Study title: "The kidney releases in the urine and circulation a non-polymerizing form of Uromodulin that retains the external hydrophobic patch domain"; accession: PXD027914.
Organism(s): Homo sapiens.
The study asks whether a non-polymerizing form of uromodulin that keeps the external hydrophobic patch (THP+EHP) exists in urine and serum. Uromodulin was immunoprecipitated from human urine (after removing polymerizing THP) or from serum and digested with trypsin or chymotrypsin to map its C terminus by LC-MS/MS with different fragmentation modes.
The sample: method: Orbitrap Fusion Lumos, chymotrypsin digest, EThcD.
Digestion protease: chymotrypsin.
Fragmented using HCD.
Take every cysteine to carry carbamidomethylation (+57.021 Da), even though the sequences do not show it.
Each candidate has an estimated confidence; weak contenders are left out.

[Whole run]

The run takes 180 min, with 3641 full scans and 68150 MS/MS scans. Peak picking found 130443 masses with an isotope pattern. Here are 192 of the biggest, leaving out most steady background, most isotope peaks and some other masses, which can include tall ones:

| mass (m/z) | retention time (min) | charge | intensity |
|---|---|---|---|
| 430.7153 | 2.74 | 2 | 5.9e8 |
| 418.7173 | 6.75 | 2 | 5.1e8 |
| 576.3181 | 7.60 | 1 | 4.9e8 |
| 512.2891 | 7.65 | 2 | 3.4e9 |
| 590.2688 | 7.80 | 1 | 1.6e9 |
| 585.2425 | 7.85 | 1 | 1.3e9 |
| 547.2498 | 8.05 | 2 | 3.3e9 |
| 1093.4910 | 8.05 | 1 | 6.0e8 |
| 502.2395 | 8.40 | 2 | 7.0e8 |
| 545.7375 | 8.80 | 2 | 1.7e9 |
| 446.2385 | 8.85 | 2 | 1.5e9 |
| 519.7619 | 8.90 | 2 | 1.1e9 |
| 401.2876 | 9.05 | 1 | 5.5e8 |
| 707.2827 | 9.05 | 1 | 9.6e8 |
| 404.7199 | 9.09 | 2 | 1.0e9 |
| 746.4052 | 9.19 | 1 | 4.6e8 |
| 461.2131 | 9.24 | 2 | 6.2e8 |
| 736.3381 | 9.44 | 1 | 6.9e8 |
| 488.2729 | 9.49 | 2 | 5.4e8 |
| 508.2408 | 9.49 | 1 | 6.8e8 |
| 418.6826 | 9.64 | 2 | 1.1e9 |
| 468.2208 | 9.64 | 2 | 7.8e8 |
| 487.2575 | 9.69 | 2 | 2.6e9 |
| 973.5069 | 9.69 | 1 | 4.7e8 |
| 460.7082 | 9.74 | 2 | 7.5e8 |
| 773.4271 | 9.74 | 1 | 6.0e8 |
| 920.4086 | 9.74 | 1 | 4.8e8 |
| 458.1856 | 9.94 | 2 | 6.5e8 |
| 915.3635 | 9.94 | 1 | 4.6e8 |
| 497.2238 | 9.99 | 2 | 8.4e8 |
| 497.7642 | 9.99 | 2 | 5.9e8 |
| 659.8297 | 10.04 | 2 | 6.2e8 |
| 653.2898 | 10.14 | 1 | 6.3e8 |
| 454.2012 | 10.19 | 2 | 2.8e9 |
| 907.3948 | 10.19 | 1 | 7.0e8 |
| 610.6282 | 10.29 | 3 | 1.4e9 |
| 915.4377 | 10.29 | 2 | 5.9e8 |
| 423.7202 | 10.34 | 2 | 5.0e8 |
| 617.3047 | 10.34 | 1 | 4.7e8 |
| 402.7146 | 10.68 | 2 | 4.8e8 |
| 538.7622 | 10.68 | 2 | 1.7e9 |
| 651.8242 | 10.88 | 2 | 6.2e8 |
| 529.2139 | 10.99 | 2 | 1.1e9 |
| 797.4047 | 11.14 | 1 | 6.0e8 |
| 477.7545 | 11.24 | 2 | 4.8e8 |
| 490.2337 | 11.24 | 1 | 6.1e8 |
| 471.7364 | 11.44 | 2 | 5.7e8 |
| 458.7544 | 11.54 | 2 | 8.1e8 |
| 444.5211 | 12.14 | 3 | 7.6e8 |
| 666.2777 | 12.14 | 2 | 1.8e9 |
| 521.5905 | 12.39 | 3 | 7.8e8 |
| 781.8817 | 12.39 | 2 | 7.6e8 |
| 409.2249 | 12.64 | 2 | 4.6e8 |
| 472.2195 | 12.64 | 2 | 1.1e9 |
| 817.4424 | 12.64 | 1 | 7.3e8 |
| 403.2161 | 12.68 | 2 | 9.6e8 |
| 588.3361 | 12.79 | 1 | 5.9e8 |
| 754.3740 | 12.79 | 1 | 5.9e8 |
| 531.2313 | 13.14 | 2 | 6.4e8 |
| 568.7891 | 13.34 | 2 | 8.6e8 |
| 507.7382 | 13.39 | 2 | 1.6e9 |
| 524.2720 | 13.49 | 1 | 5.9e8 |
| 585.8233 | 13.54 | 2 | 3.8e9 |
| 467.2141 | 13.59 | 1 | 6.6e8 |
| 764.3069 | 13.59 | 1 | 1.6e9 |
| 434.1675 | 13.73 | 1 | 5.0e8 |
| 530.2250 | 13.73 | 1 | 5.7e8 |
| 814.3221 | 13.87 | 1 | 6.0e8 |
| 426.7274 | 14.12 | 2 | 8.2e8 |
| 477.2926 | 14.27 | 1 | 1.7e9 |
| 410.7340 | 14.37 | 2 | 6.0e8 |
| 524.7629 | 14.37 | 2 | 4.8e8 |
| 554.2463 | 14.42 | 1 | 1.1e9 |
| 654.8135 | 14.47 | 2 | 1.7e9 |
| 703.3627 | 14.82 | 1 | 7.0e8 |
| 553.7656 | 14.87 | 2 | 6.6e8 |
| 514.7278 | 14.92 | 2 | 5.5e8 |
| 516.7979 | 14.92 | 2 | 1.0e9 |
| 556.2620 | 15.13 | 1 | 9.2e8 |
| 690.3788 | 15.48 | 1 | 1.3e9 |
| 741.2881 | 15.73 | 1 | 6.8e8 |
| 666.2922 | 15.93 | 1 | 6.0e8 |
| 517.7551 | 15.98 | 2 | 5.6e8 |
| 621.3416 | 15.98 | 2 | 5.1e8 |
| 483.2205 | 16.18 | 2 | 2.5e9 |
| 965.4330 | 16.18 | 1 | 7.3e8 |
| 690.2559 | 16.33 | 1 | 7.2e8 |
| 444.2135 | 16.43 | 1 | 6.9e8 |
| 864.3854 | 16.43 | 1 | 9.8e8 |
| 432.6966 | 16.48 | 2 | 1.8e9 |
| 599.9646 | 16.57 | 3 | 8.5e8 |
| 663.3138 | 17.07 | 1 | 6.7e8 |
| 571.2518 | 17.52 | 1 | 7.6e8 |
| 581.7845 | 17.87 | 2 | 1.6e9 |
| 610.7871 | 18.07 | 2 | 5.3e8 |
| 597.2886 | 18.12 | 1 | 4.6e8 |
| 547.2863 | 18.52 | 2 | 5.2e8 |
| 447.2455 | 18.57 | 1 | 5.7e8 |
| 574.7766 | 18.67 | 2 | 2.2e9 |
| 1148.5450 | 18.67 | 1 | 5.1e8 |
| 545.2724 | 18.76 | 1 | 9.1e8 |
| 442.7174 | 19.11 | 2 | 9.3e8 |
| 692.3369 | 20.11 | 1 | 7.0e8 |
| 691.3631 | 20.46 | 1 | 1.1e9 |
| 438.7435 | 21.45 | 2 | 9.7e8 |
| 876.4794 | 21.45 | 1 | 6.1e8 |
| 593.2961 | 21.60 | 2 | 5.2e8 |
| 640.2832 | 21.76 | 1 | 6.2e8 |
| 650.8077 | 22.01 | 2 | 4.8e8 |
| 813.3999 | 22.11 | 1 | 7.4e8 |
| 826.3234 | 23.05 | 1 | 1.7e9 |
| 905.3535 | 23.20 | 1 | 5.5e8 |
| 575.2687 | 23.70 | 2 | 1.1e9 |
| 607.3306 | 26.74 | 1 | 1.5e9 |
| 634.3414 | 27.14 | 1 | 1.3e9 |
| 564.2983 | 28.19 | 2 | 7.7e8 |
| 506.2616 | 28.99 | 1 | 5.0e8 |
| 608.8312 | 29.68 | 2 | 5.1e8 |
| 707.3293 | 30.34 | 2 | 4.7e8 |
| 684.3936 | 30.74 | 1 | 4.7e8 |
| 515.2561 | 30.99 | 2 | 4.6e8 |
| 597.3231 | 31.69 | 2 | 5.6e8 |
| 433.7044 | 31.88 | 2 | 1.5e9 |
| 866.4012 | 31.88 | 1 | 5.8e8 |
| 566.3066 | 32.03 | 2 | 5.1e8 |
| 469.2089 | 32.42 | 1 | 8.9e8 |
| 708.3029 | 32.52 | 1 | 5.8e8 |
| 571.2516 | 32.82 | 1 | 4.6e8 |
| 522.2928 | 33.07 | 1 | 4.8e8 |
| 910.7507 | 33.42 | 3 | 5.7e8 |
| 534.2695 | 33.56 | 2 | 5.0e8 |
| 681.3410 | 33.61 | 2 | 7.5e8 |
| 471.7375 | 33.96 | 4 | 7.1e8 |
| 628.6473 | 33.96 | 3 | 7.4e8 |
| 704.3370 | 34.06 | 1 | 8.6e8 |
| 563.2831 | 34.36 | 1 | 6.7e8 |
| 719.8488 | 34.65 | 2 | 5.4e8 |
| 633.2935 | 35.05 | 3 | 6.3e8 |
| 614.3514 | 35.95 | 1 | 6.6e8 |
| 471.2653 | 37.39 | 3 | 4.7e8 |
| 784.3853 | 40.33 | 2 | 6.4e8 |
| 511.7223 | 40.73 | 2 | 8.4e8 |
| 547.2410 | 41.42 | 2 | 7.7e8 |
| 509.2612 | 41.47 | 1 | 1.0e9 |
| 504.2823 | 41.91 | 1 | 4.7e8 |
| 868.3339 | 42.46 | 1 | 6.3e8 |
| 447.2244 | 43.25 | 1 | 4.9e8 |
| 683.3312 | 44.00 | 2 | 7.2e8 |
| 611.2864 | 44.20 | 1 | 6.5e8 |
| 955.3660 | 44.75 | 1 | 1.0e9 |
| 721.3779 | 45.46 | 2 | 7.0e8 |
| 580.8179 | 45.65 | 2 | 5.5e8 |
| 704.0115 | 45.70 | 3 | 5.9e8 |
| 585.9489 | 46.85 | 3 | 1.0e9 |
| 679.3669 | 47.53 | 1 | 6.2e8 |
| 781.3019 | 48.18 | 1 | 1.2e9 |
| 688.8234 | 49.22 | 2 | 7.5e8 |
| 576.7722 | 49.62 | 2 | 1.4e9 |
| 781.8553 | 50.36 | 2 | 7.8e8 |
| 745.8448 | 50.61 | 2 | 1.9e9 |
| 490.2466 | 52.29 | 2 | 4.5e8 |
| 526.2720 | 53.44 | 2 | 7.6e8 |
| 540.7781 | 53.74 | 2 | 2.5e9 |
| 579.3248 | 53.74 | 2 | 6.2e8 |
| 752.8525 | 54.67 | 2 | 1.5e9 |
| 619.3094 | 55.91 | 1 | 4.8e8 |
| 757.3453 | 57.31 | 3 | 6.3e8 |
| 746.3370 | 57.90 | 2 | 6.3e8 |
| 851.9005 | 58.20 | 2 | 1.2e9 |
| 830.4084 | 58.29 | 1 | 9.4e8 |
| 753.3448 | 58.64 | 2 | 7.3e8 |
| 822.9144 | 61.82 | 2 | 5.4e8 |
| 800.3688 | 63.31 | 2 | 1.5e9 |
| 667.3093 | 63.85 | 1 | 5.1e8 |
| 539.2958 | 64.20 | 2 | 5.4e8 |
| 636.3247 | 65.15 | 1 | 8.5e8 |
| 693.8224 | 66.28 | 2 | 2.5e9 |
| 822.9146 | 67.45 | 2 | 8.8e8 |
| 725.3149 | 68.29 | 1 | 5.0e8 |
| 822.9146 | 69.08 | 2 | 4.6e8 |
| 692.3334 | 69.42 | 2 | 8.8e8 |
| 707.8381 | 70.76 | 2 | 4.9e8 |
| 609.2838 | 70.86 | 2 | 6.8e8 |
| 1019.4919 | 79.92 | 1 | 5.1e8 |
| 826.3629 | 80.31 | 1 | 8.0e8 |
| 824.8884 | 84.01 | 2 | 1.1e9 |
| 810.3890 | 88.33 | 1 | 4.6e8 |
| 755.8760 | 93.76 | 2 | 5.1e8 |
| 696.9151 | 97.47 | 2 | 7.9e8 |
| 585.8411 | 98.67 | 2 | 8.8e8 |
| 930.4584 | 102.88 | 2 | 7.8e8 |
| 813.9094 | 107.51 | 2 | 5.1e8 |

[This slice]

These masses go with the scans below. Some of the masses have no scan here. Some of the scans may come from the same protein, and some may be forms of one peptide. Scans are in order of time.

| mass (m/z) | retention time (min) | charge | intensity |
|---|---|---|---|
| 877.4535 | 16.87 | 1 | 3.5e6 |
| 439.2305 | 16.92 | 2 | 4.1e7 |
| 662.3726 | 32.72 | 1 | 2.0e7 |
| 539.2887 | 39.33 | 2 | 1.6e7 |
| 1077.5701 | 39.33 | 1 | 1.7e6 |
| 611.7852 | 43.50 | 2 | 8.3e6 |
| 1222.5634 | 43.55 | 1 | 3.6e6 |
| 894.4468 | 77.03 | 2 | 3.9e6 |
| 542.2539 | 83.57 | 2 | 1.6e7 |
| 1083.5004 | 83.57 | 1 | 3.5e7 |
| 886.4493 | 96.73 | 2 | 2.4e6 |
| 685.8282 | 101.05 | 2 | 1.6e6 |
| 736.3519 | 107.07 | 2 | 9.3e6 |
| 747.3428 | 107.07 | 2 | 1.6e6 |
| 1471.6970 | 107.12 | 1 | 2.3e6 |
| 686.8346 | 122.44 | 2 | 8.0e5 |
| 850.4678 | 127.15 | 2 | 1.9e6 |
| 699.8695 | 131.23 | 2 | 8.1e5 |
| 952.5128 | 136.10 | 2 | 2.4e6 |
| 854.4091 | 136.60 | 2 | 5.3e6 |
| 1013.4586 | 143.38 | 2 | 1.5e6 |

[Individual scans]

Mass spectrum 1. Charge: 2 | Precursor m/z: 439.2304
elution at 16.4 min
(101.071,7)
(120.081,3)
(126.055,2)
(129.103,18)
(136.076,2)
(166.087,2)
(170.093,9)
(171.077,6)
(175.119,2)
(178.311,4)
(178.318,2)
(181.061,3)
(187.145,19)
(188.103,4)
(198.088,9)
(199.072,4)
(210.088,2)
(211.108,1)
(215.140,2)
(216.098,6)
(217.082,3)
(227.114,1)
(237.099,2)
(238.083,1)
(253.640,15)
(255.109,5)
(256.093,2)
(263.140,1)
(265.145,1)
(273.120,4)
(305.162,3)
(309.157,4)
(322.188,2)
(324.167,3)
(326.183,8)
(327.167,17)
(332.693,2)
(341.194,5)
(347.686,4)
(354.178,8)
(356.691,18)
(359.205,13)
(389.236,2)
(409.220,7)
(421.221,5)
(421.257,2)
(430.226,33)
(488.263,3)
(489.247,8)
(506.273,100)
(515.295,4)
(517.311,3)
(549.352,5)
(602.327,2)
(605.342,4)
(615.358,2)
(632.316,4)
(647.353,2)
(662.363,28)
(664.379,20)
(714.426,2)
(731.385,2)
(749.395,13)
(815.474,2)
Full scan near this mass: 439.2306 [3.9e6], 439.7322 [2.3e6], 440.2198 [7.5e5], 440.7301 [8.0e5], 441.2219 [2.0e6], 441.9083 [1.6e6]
Candidates, best first:
1. QSGVPSRF	0.99
Source protein: Immunoglobulin kappa variable 1-39 (IGKV1-39, P01597) (or a close relative)
Peak identities: 101.071 = a1, 120.081 = Imm-F, 166.087 = y1, 188.103 = a2, 198.088 = b2-H2O, 199.072 = b2-NH3, 216.098 = b2, 253.640 = y4(2+), 255.109 = b3-H2O, 256.093 = b3-NH3, 273.120 = b3, 305.162 = y2-NH3, 322.188 = y2, 341.194 = int. PSR, 347.686 = b7-H2O(2+), 354.178 = b4-H2O, 356.691 = b7(2+), 409.220 = y3, 430.226 = parent-H2O(2+), 488.263 = y4-H2O, 489.247 = y4-NH3, 506.273 = y4, 605.342 = y5, 662.363 = y6, 731.385 = y7-H2O, 749.395 = y7

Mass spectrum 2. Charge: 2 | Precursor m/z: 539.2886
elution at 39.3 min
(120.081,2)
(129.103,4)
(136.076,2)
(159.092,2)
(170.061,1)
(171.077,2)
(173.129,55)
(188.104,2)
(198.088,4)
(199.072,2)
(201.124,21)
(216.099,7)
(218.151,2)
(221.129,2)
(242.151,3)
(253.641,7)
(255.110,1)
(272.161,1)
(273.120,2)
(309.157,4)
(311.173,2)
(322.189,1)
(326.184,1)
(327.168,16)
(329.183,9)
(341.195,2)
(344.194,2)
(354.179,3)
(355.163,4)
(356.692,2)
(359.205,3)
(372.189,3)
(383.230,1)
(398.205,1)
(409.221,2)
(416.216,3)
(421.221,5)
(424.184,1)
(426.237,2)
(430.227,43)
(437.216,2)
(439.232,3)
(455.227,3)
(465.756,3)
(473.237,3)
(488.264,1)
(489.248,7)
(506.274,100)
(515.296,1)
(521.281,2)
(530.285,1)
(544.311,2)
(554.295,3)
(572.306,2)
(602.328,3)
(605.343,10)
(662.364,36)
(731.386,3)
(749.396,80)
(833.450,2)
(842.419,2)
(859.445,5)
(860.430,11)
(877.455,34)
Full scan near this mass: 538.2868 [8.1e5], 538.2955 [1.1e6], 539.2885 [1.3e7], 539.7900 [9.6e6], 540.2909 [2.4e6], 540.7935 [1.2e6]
Against scan 1, this peptide measures about 200.12 Da heavier. The peaks in common include scan 1's y2, y3, y4, y5, y6 and y7. Shifted by that mass: scan 1's b2 to 416.216 (b4 here), b3 to 473.237 (b5 here).
Candidates, best first:
1. SLQSGVPSRF	0.99
Source protein: Immunoglobulin kappa variable 1-39 (IGKV1-39, P01597) (or a close relative)
Peak identities: 120.081 = Imm-F, 173.129 = a2, 188.104 = int. QS-CO, 198.088 = int. QS-H2O, 201.124 = b2, 216.099 = int. QS, 242.151 = int. LQ, 255.110 = int. QSG-H2O, 273.120 = int. QSG, 311.173 = b3-H2O, 322.189 = y2, 329.183 = b3, 341.195 = int. PSR, 372.189 = int. QSGV, 398.205 = b4-H2O, 409.221 = y3, 416.216 = b4, 430.227 = y8-H2O(2+), 439.232 = y8(2+), 455.227 = b5-H2O, 473.237 = b5, 488.264 = y4-H2O, 489.248 = y4-NH3, 506.274 = y4, 530.285 = parent-H2O(2+), 544.311 = a6, 554.295 = b6-H2O, 572.306 = b6, 605.343 = y5, 662.364 = y6, 731.386 = y7-H2O, 749.396 = y7, 859.445 = y8-H2O, 860.430 = y8-NH3, 877.455 = y8

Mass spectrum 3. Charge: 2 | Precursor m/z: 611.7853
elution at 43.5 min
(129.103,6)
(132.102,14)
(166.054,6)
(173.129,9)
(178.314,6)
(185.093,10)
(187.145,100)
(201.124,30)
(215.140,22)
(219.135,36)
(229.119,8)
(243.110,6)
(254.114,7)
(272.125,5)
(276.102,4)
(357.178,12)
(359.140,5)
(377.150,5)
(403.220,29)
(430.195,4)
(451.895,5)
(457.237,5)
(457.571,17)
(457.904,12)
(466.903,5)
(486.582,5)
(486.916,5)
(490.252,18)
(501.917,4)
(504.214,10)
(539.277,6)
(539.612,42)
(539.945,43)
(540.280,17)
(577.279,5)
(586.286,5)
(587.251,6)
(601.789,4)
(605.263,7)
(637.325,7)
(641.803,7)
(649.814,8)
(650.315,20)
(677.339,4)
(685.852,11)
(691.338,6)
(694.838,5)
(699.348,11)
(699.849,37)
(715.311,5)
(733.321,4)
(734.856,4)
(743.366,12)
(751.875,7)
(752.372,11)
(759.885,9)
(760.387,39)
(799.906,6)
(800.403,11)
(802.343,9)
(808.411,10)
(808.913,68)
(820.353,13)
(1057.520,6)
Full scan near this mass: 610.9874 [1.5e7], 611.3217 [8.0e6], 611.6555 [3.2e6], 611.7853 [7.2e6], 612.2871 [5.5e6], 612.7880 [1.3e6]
Candidates, best first:
1. DIQM[Oxidation]TQSPSSL	0.99
Source protein: Immunoglobulin kappa variable 1-39 (IGKV1-39, P01597) (or a close relative)
Peak identities: 132.102 = y1, 201.124 = a2, 219.135 = y2, 229.119 = b2, 254.114 = int. SPS-H2O, 272.125 = int. SPS, 357.178 = b3, 359.140 = int. QM[Oxidation]T-H2O, 377.150 = int. QM[Oxidation]T, 403.220 = y4, 490.252 = y5, 504.214 = b4, 587.251 = b5-H2O, 605.263 = b5, 715.311 = b6-H2O, 733.321 = b6, 802.343 = b7-H2O, 820.353 = b7

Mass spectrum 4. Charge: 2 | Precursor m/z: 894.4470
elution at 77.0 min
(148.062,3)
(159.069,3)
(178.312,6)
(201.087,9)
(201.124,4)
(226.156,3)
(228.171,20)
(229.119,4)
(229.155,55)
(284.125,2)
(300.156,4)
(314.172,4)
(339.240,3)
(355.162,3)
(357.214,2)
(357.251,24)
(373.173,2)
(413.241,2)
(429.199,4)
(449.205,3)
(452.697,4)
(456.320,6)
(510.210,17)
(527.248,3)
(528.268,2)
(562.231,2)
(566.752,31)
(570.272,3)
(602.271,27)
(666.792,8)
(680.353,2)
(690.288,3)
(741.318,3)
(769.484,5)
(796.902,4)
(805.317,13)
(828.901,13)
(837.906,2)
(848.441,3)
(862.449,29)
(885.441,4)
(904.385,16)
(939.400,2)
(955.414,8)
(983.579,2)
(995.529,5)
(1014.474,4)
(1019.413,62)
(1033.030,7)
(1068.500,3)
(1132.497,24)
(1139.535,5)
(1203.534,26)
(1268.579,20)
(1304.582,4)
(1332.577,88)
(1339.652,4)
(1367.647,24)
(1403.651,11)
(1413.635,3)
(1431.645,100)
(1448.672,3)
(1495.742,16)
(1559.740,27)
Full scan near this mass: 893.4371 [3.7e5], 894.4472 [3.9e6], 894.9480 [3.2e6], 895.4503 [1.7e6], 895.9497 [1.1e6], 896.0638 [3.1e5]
Candidates, best first:
1. [Acetyl]-SREM[Oxidation]QDVDLAEVKPL	0.99
Source protein: Protein NDRG1 (NDRG1, Q92597)
Peak identities: 201.087 = int. AE, 201.124 = int. DL-CO, 226.156 = int. KP, 228.171 = int. VK, 229.119 = int. DL, 229.155 = y2, 300.156 = int. DLA, 314.172 = int. LAE, 339.240 = y3-H2O, 357.214 = int. EVK, 357.251 = y3, 413.241 = int. LAEV, 429.199 = int. DLAE, 452.697 = b7(2+), 456.320 = y4, 510.210 = b8(2+), 562.231 = b4, 566.752 = b9(2+), 602.271 = b10(2+), 666.792 = b11(2+), 690.288 = b5, 741.318 = b6-CH4SO, 769.484 = y7, 805.317 = b6, 828.901 = b14(2+), 862.449 = parent-CH4SO(2+), 885.441 = parent-H2O(2+), 904.385 = b7, 955.414 = b8-CH4SO, 983.579 = y9, 1019.413 = b8, 1068.500 = b9-CH4SO, 1132.497 = b9, 1139.535 = b10-CH4SO, 1203.534 = b10, 1268.579 = b11-CH4SO, 1304.582 = a11, 1332.577 = b11, 1367.647 = b12-CH4SO, 1403.651 = a12, 1413.635 = b12-H2O, 1431.645 = b12, 1495.742 = b13-CH4SO, 1559.740 = b13

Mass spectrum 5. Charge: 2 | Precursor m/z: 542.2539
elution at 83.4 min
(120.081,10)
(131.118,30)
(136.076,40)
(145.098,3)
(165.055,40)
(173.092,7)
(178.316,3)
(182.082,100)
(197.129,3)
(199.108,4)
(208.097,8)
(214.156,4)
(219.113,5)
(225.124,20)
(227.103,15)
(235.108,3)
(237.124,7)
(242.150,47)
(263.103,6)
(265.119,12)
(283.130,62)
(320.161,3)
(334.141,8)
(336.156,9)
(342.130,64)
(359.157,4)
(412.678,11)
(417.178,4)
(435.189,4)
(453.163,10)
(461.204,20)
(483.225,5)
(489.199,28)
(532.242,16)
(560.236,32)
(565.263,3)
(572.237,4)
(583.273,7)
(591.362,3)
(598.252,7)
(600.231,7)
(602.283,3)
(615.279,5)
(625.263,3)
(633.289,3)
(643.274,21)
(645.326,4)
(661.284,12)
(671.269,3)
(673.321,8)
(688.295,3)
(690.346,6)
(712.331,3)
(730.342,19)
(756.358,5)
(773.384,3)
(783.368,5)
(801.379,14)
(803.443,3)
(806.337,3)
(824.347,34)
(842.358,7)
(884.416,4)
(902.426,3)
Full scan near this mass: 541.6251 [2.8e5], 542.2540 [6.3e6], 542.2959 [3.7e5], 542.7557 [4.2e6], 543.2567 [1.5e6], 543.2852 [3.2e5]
Candidates, best first:
1. LQPEDFATY	0.99
Source protein: Immunoglobulin kappa variable 1-39 (IGKV1-39, P01597) (or a close relative)
Peak identities: 120.081 = Imm-F, 136.076 = Imm-Y, 145.098 = int. AT-CO, 173.092 = int. AT, 182.082 = y1, 199.108 = int. PE-CO, 214.156 = a2, 219.113 = int. FA, 225.124 = b2-NH3, 227.103 = int. PE, 235.108 = int. DF-CO, 242.150 = b2, 263.103 = int. DF, 265.119 = y2-H2O, 283.130 = y2, 320.161 = int. FAT, 334.141 = int. DFA, 336.156 = y3-H2O, 342.130 = int. PED, 435.189 = int. DFAT, 483.225 = y4-H2O, 489.199 = int. PEDF, 560.236 = int. PEDFA, 565.263 = b5-H2O, 583.273 = b5, 598.252 = y5-H2O, 661.284 = int. PEDFAT, 712.331 = b6-H2O, 730.342 = b6, 773.384 = a7, 783.368 = b7-H2O, 801.379 = b7, 824.347 = y7-H2O, 842.358 = y7, 884.416 = b8-H2O, 902.426 = b8

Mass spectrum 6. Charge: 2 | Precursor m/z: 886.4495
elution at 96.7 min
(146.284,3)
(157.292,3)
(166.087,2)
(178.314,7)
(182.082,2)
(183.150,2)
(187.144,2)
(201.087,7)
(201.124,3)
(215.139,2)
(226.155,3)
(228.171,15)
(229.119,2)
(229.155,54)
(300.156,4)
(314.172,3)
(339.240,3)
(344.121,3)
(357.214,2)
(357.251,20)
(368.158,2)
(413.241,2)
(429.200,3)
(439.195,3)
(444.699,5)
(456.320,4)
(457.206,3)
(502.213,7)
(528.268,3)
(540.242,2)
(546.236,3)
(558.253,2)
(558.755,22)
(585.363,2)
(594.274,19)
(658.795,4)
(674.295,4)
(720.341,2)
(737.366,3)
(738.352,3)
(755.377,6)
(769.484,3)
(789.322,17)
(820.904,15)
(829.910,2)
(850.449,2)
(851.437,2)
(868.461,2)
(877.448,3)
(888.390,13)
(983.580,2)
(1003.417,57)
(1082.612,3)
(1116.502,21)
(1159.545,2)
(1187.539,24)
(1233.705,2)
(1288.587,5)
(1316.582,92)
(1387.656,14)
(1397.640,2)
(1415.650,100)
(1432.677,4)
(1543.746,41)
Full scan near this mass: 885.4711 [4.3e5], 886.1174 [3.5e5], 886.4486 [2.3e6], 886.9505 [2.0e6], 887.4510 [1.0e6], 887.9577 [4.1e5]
Relative to scan 4, the neutral mass is about 16.00 Da lighter. The peaks in common include scan 4's y2, y3, y4, y7 and y9. Shifted by that mass, divided by the ion's charge: scan 4's b4 to 546.236, b5 to 674.295, b6 to 789.322, b7 to 888.390, b7(2+) to 444.699.
Candidates, best first:
1. [Acetyl]-SREMQDVDLAEVKPL	0.99
Source protein: Protein NDRG1 (NDRG1, Q92597)
Peak identities: 201.087 = int. AE, 201.124 = int. DL-CO, 226.155 = int. KP, 228.171 = int. VK, 229.119 = int. DL, 229.155 = y2, 300.156 = int. DLA, 314.172 = int. LAE, 339.240 = y3-H2O, 357.214 = int. EVK, 357.251 = y3, 413.241 = int. LAEV, 429.200 = int. DLAE, 444.699 = b7(2+), 456.320 = y4, 502.213 = b8(2+), 546.236 = b4, 558.755 = b9(2+), 585.363 = y5, 594.274 = b10(2+), 658.795 = b11(2+), 674.295 = b5, 769.484 = y7, 789.322 = b6, 820.904 = b14(2+), 877.448 = parent-H2O(2+), 888.390 = b7, 983.580 = y9, 1003.417 = b8, 1116.502 = b9, 1159.545 = a10, 1187.539 = b10, 1288.587 = a11, 1316.582 = b11, 1387.656 = a12, 1397.640 = b12-H2O, 1415.650 = b12, 1543.746 = b13

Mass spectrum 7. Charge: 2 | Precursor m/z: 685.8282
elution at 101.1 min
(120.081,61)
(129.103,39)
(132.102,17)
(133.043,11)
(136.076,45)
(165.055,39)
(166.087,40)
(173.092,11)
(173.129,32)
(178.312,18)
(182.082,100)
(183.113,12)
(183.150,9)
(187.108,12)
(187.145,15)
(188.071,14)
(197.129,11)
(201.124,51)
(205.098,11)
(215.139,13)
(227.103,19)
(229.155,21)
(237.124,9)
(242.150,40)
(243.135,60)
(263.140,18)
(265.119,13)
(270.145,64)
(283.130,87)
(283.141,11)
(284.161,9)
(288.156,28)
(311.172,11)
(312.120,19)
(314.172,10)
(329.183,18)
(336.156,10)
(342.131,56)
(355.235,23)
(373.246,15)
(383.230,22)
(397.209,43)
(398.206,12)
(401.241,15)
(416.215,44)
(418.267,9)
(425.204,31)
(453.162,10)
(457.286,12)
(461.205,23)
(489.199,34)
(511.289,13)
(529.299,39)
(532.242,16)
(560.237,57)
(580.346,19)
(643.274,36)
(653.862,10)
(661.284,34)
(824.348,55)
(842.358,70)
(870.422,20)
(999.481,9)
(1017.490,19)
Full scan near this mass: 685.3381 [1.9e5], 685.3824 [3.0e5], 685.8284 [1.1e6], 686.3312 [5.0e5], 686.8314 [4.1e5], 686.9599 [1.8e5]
Relative to scan 5, this peptide measures about 287.15 Da heavier. The peaks in common include that scan's y1, y2 and y7. Moved by the same mass: that scan's b2 to 529.299 (b5 here), b5 to 870.422 (b8 here), b6 to 1017.490 (b9 here).
Candidates, best first:
1. ISSLQPEDFATY	0.99
Source protein: Immunoglobulin kappa variable 1-39 (IGKV1-39, P01597) (or a close relative)
Peak identities: 120.081 = Imm-F, 136.076 = Imm-Y, 173.092 = int. AT, 173.129 = a2, 182.082 = y1, 183.113 = b2-H2O, 201.124 = b2, 227.103 = int. PE, 242.150 = int. LQ, 265.119 = y2-H2O, 270.145 = b3-H2O, 283.130 = y2, 288.156 = b3, 311.172 = int. SLQ-H2O, 329.183 = int. SLQ, 336.156 = y3-H2O, 342.131 = int. PED, 373.246 = a4, 383.230 = b4-H2O, 401.241 = b4, 416.215 = int. SSLQ, 489.199 = int. PEDF, 511.289 = b5-H2O, 529.299 = b5, 560.237 = int. PEDFA, 661.284 = int. PEDFAT, 824.348 = y7-H2O, 842.358 = y7, 870.422 = b8, 999.481 = b9-H2O, 1017.490 = b9

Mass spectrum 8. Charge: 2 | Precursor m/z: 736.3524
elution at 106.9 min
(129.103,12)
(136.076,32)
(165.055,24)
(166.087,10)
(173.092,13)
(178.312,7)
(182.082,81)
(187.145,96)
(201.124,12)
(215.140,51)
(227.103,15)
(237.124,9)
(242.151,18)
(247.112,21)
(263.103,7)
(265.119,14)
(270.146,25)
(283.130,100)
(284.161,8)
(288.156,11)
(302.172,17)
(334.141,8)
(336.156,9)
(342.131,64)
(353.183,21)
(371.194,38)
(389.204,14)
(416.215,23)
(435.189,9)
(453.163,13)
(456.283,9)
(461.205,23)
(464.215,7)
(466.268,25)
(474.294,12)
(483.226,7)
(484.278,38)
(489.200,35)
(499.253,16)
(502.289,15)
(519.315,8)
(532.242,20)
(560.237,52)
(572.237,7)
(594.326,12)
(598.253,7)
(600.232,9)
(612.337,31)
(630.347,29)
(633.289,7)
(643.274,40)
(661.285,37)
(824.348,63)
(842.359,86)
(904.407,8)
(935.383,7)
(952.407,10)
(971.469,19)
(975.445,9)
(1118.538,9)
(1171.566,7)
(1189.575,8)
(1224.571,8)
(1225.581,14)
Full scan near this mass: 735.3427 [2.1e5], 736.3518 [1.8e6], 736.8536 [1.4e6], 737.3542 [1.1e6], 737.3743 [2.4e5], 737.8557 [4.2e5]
Compared with scan 7, the neutral mass is about 101.05 Da heavier. The peaks in common include scan 7's y1, y2 and y7. Moved by the same mass: that scan's b2 to 302.172 (b3 here), b3 to 389.204 (b4 here), b4 to 502.289 (b5 here), b5 to 630.347 (b6 here), b8 to 971.469 (b9 here).
Candidates, best first:
1. TISSLQPEDFATY	0.99
Source protein: Immunoglobulin kappa variable 1-39 (IGKV1-39, P01597) (or a close relative)
Peak identities: 136.076 = Imm-Y, 173.092 = int. AT, 182.082 = y1, 187.145 = a2, 201.124 = int. IS, 215.140 = b2, 227.103 = int. PE, 242.151 = int. LQ, 263.103 = int. DF, 265.119 = y2-H2O, 270.146 = int. ISS-H2O, 283.130 = y2, 284.161 = b3-H2O, 288.156 = int. ISS, 302.172 = b3, 334.141 = int. DFA, 336.156 = y3-H2O, 342.131 = int. PED, 371.194 = b4-H2O, 389.204 = b4, 416.215 = int. SSLQ, 435.189 = int. DFAT, 474.294 = a5, 483.226 = y4-H2O, 484.278 = b5-H2O, 489.200 = int. PEDF, 502.289 = b5, 560.237 = int. PEDFA, 598.253 = y5-H2O, 612.337 = b6-H2O, 630.347 = b6, 661.285 = int. PEDFAT, 824.348 = y7-H2O, 842.359 = y7, 952.407 = y8-H2O, 971.469 = b9, 1118.538 = b10, 1171.566 = b11-H2O, 1189.575 = b11

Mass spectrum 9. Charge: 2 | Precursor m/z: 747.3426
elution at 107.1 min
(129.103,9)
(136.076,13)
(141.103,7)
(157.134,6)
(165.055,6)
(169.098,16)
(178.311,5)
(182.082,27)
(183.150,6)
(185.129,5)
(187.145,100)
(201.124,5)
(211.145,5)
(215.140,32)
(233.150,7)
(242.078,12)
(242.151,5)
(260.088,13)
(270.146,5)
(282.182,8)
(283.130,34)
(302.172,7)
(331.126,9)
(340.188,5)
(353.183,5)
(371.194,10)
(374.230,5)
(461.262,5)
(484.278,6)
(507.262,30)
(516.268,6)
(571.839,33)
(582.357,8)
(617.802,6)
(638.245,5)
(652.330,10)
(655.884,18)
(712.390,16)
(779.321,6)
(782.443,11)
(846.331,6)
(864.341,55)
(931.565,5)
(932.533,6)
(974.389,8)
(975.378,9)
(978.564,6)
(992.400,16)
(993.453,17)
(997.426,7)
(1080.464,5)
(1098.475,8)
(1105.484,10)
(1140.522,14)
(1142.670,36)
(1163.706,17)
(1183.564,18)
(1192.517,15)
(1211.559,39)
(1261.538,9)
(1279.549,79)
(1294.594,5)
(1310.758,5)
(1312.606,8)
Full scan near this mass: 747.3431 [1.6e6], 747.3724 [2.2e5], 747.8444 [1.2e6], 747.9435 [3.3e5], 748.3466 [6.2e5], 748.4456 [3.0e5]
Against scan 8, this peptide measures about 21.98 Da heavier. Recurring here: scan 8's b2, b3, y1 and y2. Moved by the same mass: scan 8's b9 to 993.453, b10 to 1140.522, b11 to 1211.559, y7 to 864.341.
Candidates, best first:
1. TISSLQPEDFATY with a sodium ion in place of a proton (+21.982 Da) (unlocalised)	0.90
Source protein: Immunoglobulin kappa variable 1-39 (IGKV1-39, P01597) (or a close relative)
Peak identities: 136.076 = Imm-Y, 182.082 = y1, 187.145 = a2, 201.124 = int. IS, 215.140 = b2, 242.151 = int. LQ, 283.130 = y2, 302.172 = b3, 371.194 = b4-H2O, 484.278 = b5-H2O, 638.245 = y5, 846.331 = y7-H2O, 864.341 = y7, 974.389 = y8-H2O, 975.378 = y8-NH3, 992.400 = y8, 993.453 = b9, 1105.484 = y9, 1140.522 = b10, 1183.564 = a11, 1192.517 = y10, 1211.559 = b11, 1261.538 = y11-H2O, 1279.549 = y11, 1294.594 = b12-H2O, 1312.606 = b12

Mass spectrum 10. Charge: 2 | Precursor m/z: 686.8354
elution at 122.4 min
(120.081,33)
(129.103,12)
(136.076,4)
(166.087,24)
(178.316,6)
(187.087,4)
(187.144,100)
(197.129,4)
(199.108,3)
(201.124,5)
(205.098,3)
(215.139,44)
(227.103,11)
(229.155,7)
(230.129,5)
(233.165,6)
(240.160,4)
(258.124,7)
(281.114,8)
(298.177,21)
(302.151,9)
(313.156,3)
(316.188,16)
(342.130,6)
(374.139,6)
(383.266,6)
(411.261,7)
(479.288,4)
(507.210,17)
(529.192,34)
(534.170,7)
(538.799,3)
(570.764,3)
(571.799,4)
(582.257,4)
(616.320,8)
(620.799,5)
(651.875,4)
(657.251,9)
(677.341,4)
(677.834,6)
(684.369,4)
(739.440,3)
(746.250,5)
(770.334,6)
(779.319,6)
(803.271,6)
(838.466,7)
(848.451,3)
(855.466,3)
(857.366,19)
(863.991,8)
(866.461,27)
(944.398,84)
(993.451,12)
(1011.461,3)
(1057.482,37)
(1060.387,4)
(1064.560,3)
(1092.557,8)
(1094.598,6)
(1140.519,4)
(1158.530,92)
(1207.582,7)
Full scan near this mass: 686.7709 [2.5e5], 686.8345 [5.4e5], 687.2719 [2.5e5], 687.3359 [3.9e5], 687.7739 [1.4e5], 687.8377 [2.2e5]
Candidates, best first:
1. TLTISSLQPEDF plus a sodium ion in place of a proton (+21.982 Da), site not determined	0.90
Source protein: Immunoglobulin kappa variable 1-39 (IGKV1-39, P01597) (or a close relative)
Peak identities: 120.081 = Imm-F, 166.087 = y1, 187.144 = a2, 197.129 = b2-H2O, 201.124 = int. IS, 215.139 = b2, 281.114 = y2, 298.177 = b3-H2O, 316.188 = b3, 411.261 = b4-H2O, 529.192 = y4, 657.251 = y5, 677.834 = parent-H2O(2+), 770.334 = y6, 857.366 = y7, 944.398 = y8, 1057.482 = y9, 1064.560 = a10, 1092.557 = b10, 1140.519 = y10-H2O, 1158.530 = y10, 1207.582 = b11

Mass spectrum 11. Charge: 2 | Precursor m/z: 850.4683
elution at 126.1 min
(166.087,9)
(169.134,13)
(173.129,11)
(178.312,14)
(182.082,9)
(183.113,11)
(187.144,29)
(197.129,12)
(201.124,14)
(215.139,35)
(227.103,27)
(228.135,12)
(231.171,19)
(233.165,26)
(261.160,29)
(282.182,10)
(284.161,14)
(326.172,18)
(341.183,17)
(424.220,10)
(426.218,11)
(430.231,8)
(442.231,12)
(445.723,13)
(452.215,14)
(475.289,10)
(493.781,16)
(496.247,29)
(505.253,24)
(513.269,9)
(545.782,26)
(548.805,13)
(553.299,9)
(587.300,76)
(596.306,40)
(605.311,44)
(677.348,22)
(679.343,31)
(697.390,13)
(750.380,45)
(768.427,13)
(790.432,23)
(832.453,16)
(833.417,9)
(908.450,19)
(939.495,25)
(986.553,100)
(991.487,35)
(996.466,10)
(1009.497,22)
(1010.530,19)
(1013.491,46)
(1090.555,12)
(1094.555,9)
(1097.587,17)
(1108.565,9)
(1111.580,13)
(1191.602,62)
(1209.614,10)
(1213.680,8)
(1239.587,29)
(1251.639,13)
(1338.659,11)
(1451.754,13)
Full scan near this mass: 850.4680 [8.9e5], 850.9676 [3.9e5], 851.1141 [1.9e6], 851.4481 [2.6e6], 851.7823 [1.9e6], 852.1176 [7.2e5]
Candidates, best first:
1. IFPPAADQVATGTVTIV	0.90
Peak identities: 231.171 = y2, 233.165 = a2, 261.160 = b2, 939.495 = b9, 1010.530 = b10, 1094.555 = b11-NH3, 1111.580 = b11, 1251.639 = b13-H2O, 1451.754 = b15-H2O

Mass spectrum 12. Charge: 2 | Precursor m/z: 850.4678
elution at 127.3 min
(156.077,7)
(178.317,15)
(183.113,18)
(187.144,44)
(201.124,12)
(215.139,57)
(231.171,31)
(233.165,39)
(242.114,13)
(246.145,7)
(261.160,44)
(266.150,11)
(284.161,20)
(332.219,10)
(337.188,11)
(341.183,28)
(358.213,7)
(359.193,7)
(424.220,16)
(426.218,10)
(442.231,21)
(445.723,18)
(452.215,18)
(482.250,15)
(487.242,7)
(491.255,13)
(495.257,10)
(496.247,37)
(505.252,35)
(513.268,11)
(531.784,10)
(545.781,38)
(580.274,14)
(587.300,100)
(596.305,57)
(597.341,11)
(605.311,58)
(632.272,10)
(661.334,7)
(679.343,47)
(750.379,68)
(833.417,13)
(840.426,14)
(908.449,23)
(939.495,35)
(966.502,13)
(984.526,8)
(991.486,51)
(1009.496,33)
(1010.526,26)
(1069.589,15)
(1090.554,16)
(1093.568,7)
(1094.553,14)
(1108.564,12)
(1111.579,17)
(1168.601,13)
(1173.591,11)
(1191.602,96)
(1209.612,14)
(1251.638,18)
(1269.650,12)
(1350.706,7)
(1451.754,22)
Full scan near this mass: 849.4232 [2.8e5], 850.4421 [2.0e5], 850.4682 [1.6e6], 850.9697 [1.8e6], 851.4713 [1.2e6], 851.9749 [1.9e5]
Same precursor as scan 11. Shared peaks include scan 11's b2, b9, b10, b11 and y2.
Candidates, best first:
1. IFPPAADQVATGTVTIV	0.99
Peak identities: 231.171 = y2, 233.165 = a2, 261.160 = b2, 266.150 = int. PPA, 332.219 = y3, 337.188 = int. PPAA, 358.213 = b3, 359.193 = int. TGTV, 452.215 = int. PPAAD, 580.274 = int. PPAADQ, 597.341 = b6, 840.426 = b8, 939.495 = b9, 1010.526 = b10, 1093.568 = b11-H2O, 1094.553 = b11-NH3, 1111.579 = b11, 1168.601 = b12, 1251.638 = b13-H2O, 1269.650 = b13, 1350.706 = b14-H2O, 1451.754 = b15-H2O

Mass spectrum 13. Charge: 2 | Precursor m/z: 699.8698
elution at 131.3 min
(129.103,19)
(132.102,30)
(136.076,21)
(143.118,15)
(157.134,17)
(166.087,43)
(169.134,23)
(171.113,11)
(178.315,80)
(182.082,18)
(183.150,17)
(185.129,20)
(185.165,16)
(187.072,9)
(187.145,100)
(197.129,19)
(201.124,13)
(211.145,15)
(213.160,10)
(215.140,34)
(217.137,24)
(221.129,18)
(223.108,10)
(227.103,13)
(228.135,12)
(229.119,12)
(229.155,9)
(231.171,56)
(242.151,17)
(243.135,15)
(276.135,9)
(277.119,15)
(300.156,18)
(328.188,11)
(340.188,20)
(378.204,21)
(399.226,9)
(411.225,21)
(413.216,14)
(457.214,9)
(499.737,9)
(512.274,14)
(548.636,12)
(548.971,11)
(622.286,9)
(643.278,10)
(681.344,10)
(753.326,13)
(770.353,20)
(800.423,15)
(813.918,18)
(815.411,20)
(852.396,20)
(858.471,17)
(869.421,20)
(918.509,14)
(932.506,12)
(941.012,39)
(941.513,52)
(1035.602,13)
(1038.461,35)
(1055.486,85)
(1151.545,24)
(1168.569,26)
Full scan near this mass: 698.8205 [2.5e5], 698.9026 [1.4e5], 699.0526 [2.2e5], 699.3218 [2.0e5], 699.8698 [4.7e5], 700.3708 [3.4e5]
Candidates, best first:
1. ALNNPEMVEGLVL	0.99
Source protein: Protein NDRG1 (NDRG1, Q92597)
Peak identities: 132.102 = y1, 157.134 = a2, 185.129 = b2, 213.160 = y2-H2O, 231.171 = y2, 300.156 = int. EGL, 399.226 = int. VEGL, 413.216 = b4, 457.214 = int. PEMV, 622.286 = b6-NH3, 643.278 = int. PEMVEG, 753.326 = b7-NH3, 770.353 = b7, 852.396 = b8-NH3, 869.421 = b8, 1038.461 = b10-NH3, 1055.486 = b10, 1151.545 = b11-NH3, 1168.569 = b11

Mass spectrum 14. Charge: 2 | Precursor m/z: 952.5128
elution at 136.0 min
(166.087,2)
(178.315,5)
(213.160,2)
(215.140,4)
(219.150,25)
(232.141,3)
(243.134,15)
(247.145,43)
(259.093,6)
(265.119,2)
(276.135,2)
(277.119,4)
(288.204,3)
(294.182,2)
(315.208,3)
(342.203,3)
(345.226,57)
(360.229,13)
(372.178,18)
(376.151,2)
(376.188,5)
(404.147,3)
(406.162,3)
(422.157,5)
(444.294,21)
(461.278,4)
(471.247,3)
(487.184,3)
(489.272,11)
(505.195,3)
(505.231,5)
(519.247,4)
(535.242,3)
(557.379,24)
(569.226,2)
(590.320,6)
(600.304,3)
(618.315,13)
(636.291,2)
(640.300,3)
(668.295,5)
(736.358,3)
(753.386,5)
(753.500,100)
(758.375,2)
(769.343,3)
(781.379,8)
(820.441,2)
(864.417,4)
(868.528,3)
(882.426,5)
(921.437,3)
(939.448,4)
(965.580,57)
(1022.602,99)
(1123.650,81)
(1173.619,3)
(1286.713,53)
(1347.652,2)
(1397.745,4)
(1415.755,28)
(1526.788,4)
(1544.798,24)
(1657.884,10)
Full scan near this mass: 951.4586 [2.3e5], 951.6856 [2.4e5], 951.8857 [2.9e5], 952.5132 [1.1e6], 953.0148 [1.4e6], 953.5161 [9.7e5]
Candidates, best first:
1. FVIEEYTGPDPVLVGRL	0.99
Source protein: Cadherin-11 (CDH11, P55287)
Peak identities: 213.160 = int. VI, 215.140 = int. IE-CO, 219.150 = a2, 243.134 = int. IE, 247.145 = b2, 259.093 = int. EE, 265.119 = int. YT, 288.204 = y2, 342.203 = int. VIE, 345.226 = y3, 360.229 = b3, 372.178 = int. IEE, 404.147 = int. EEY-H2O, 422.157 = int. EEY, 444.294 = y4, 461.278 = a4, 471.247 = int. VIEE, 489.272 = b4, 535.242 = int. IEEY, 557.379 = y5, 590.320 = a5, 600.304 = b5-H2O, 618.315 = b5, 753.386 = a6, 753.500 = y7, 781.379 = b6, 820.441 = y15-H2O(2+), 864.417 = b7-H2O, 868.528 = y8, 882.426 = b7, 921.437 = b8-H2O, 939.448 = b8, 965.580 = y9, 1022.602 = y10, 1123.650 = y11, 1286.713 = y12, 1347.652 = b12, 1397.745 = y13-H2O, 1415.755 = y13, 1526.788 = y14-H2O, 1544.798 = y14, 1657.884 = y15

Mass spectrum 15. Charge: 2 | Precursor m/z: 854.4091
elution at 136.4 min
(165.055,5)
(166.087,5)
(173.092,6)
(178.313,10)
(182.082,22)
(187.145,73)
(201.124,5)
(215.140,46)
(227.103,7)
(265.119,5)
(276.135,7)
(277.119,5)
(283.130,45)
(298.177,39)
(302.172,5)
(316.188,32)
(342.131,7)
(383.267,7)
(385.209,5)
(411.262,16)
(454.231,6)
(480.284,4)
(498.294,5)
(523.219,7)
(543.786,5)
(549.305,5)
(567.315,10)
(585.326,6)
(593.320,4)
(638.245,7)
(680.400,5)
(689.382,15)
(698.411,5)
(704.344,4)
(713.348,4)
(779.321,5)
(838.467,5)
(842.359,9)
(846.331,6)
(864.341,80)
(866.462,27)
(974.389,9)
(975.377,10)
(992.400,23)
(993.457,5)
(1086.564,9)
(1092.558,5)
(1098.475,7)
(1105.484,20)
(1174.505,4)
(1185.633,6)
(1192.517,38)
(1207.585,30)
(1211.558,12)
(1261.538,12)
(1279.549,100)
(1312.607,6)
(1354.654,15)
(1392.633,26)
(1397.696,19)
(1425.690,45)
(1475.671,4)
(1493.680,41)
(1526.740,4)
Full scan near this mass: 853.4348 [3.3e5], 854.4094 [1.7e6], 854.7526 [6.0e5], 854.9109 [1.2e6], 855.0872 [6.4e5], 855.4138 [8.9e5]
Relative to scan 9, the neutral mass is about 214.13 Da heavier. Recurring here: scan 9's y1, y2, y5, y7, y8, y9, y10 and y11. Moved by the same mass: that scan's b9 to 1207.585 (b11 here), b10 to 1354.654 (b12 here), b11 to 1425.690 (b13 here), b12 to 1526.740 (b14 here).
Candidates, best first:
1. TLTISSLQPEDFATY with a sodium ion in place of a proton (+21.982 Da); the site is not settled	0.90
Source protein: Immunoglobulin kappa variable 1-39 (IGKV1-39, P01597) (or a close relative)
Peak identities: 173.092 = int. AT, 182.082 = y1, 187.145 = a2, 201.124 = int. IS, 215.140 = b2, 227.103 = int. PE, 265.119 = y2-H2O, 283.130 = y2, 298.177 = b3-H2O, 302.172 = int. TIS, 316.188 = b3, 411.262 = b4-H2O, 498.294 = b5-H2O, 585.326 = b6-H2O, 638.245 = y5, 698.411 = b7-H2O, 846.331 = y7-H2O, 864.341 = y7, 974.389 = y8-H2O, 975.377 = y8-NH3, 992.400 = y8, 1105.484 = y9, 1174.505 = y10-H2O, 1192.517 = y10, 1207.585 = b11, 1261.538 = y11-H2O, 1279.549 = y11, 1354.654 = b12, 1392.633 = y12, 1397.696 = a13, 1425.690 = b13, 1475.671 = y13-H2O, 1493.680 = y13, 1526.740 = b14

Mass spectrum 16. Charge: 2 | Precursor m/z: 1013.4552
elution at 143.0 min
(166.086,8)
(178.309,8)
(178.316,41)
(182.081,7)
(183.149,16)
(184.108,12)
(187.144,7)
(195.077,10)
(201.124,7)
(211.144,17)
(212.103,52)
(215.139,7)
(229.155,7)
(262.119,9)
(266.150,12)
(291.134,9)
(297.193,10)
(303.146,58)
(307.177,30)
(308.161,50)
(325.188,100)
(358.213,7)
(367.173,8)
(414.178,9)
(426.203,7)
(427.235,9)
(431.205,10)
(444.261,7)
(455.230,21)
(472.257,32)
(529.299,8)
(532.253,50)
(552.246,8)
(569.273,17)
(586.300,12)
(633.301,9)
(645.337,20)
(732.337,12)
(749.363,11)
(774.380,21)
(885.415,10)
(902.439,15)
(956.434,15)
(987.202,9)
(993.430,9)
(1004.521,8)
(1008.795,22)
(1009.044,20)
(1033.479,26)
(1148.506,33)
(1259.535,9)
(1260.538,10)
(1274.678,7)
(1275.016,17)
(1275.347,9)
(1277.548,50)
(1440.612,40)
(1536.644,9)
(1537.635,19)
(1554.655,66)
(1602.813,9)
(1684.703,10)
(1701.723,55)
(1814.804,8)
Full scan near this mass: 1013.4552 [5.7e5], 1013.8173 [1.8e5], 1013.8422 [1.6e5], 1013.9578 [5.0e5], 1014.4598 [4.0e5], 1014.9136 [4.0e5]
Candidates, best first:
1. NPLFNYEDMQEITQHF	0.99
Source protein: Protein NDRG1 (NDRG1, Q92597)
Peak identities: 166.086 = y1, 183.149 = int. PL-CO, 184.108 = a2, 187.144 = int. IT-CO, 195.077 = b2-NH3, 211.144 = int. PL, 212.103 = b2, 215.139 = int. IT, 262.119 = int. FN, 297.193 = a3, 303.146 = y2, 307.177 = b3-H2O, 308.161 = b3-NH3, 325.188 = b3, 358.213 = int. PLF, 367.173 = int. TQH, 414.178 = y3-NH3, 431.205 = y3, 444.261 = a4, 455.230 = b4-NH3, 472.257 = b4, 532.253 = y4, 569.273 = b5-NH3, 586.300 = b5, 645.337 = y5, 732.337 = b6-NH3, 749.363 = b6, 774.380 = y6, 885.415 = y7-NH3, 902.439 = y7, 956.434 = y15(2+), 993.430 = b8, 1033.479 = y8, 1148.506 = y9, 1259.535 = y10-H2O, 1260.538 = y10-H2O+i, 1277.548 = y10, 1440.612 = y11, 1536.644 = y12-H2O, 1537.635 = y12-NH3, 1554.655 = y12, 1684.703 = y13-NH3, 1701.723 = y13, 1814.804 = y14

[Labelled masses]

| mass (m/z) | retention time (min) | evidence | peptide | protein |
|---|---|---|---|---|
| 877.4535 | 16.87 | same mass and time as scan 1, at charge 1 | QSGVPSRF | IGKV1-39 (or a close relative) |
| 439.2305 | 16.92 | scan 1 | QSGVPSRF | IGKV1-39 (or a close relative) |
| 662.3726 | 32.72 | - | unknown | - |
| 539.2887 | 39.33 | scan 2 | SLQSGVPSRF | IGKV1-39 (or a close relative) |
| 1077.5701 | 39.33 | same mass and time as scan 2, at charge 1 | SLQSGVPSRF | IGKV1-39 (or a close relative) |
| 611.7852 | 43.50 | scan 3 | DIQM[Oxidation]TQSPSSL | IGKV1-39 (or a close relative) |
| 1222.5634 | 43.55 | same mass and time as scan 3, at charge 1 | DIQM[Oxidation]TQSPSSL | IGKV1-39 (or a close relative) |
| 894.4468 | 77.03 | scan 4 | [Acetyl]-SREM[Oxidation]QDVDLAEVKPL | NDRG1 |
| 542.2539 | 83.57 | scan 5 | LQPEDFATY | IGKV1-39 (or a close relative) |
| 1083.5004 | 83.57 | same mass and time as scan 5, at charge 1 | LQPEDFATY | IGKV1-39 (or a close relative) |
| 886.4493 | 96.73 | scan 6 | [Acetyl]-SREMQDVDLAEVKPL | NDRG1 |
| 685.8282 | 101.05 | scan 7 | ISSLQPEDFATY | IGKV1-39 (or a close relative) |
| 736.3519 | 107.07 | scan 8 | TISSLQPEDFATY | IGKV1-39 (or a close relative) |
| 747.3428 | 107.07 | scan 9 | TISSLQPEDFATY with a sodium ion in place of a proton (+21.982 Da) (unlocalised) | IGKV1-39 (or a close relative) |
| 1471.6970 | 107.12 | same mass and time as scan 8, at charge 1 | TISSLQPEDFATY | IGKV1-39 (or a close relative) |
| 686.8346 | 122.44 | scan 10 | TLTISSLQPEDF, carrying a sodium ion in place of a proton (+21.982 Da) at an undetermined site | IGKV1-39 (or a close relative) |
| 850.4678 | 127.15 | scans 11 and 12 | IFPPAADQVATGTVTIV | - |
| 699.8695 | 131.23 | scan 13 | ALNNPEMVEGLVL | NDRG1 |
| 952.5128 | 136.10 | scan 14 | FVIEEYTGPDPVLVGRL | CDH11 |
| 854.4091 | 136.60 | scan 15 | TLTISSLQPEDFATY plus a sodium ion in place of a proton (+21.982 Da), site not determined | IGKV1-39 (or a close relative) |
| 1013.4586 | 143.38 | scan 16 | NPLFNYEDMQEITQHF | NDRG1 |

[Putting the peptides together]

- Scans 1, 2, 3, 5, 7, 8, 9, 10 and 15: 8 peptides of Immunoglobulin kappa variable 1-39 (IGKV1-39, P01597). These scans cover residues 23-33, 75-84 and 94-108 of its 117 residues. Each could also come from a close relative.
- Scans 4, 6, 13 and 16: 3 peptides of Protein NDRG1 (NDRG1, Q92597). These scans cover residues 2-16, 74-89 and 150-162 of its 394 residues.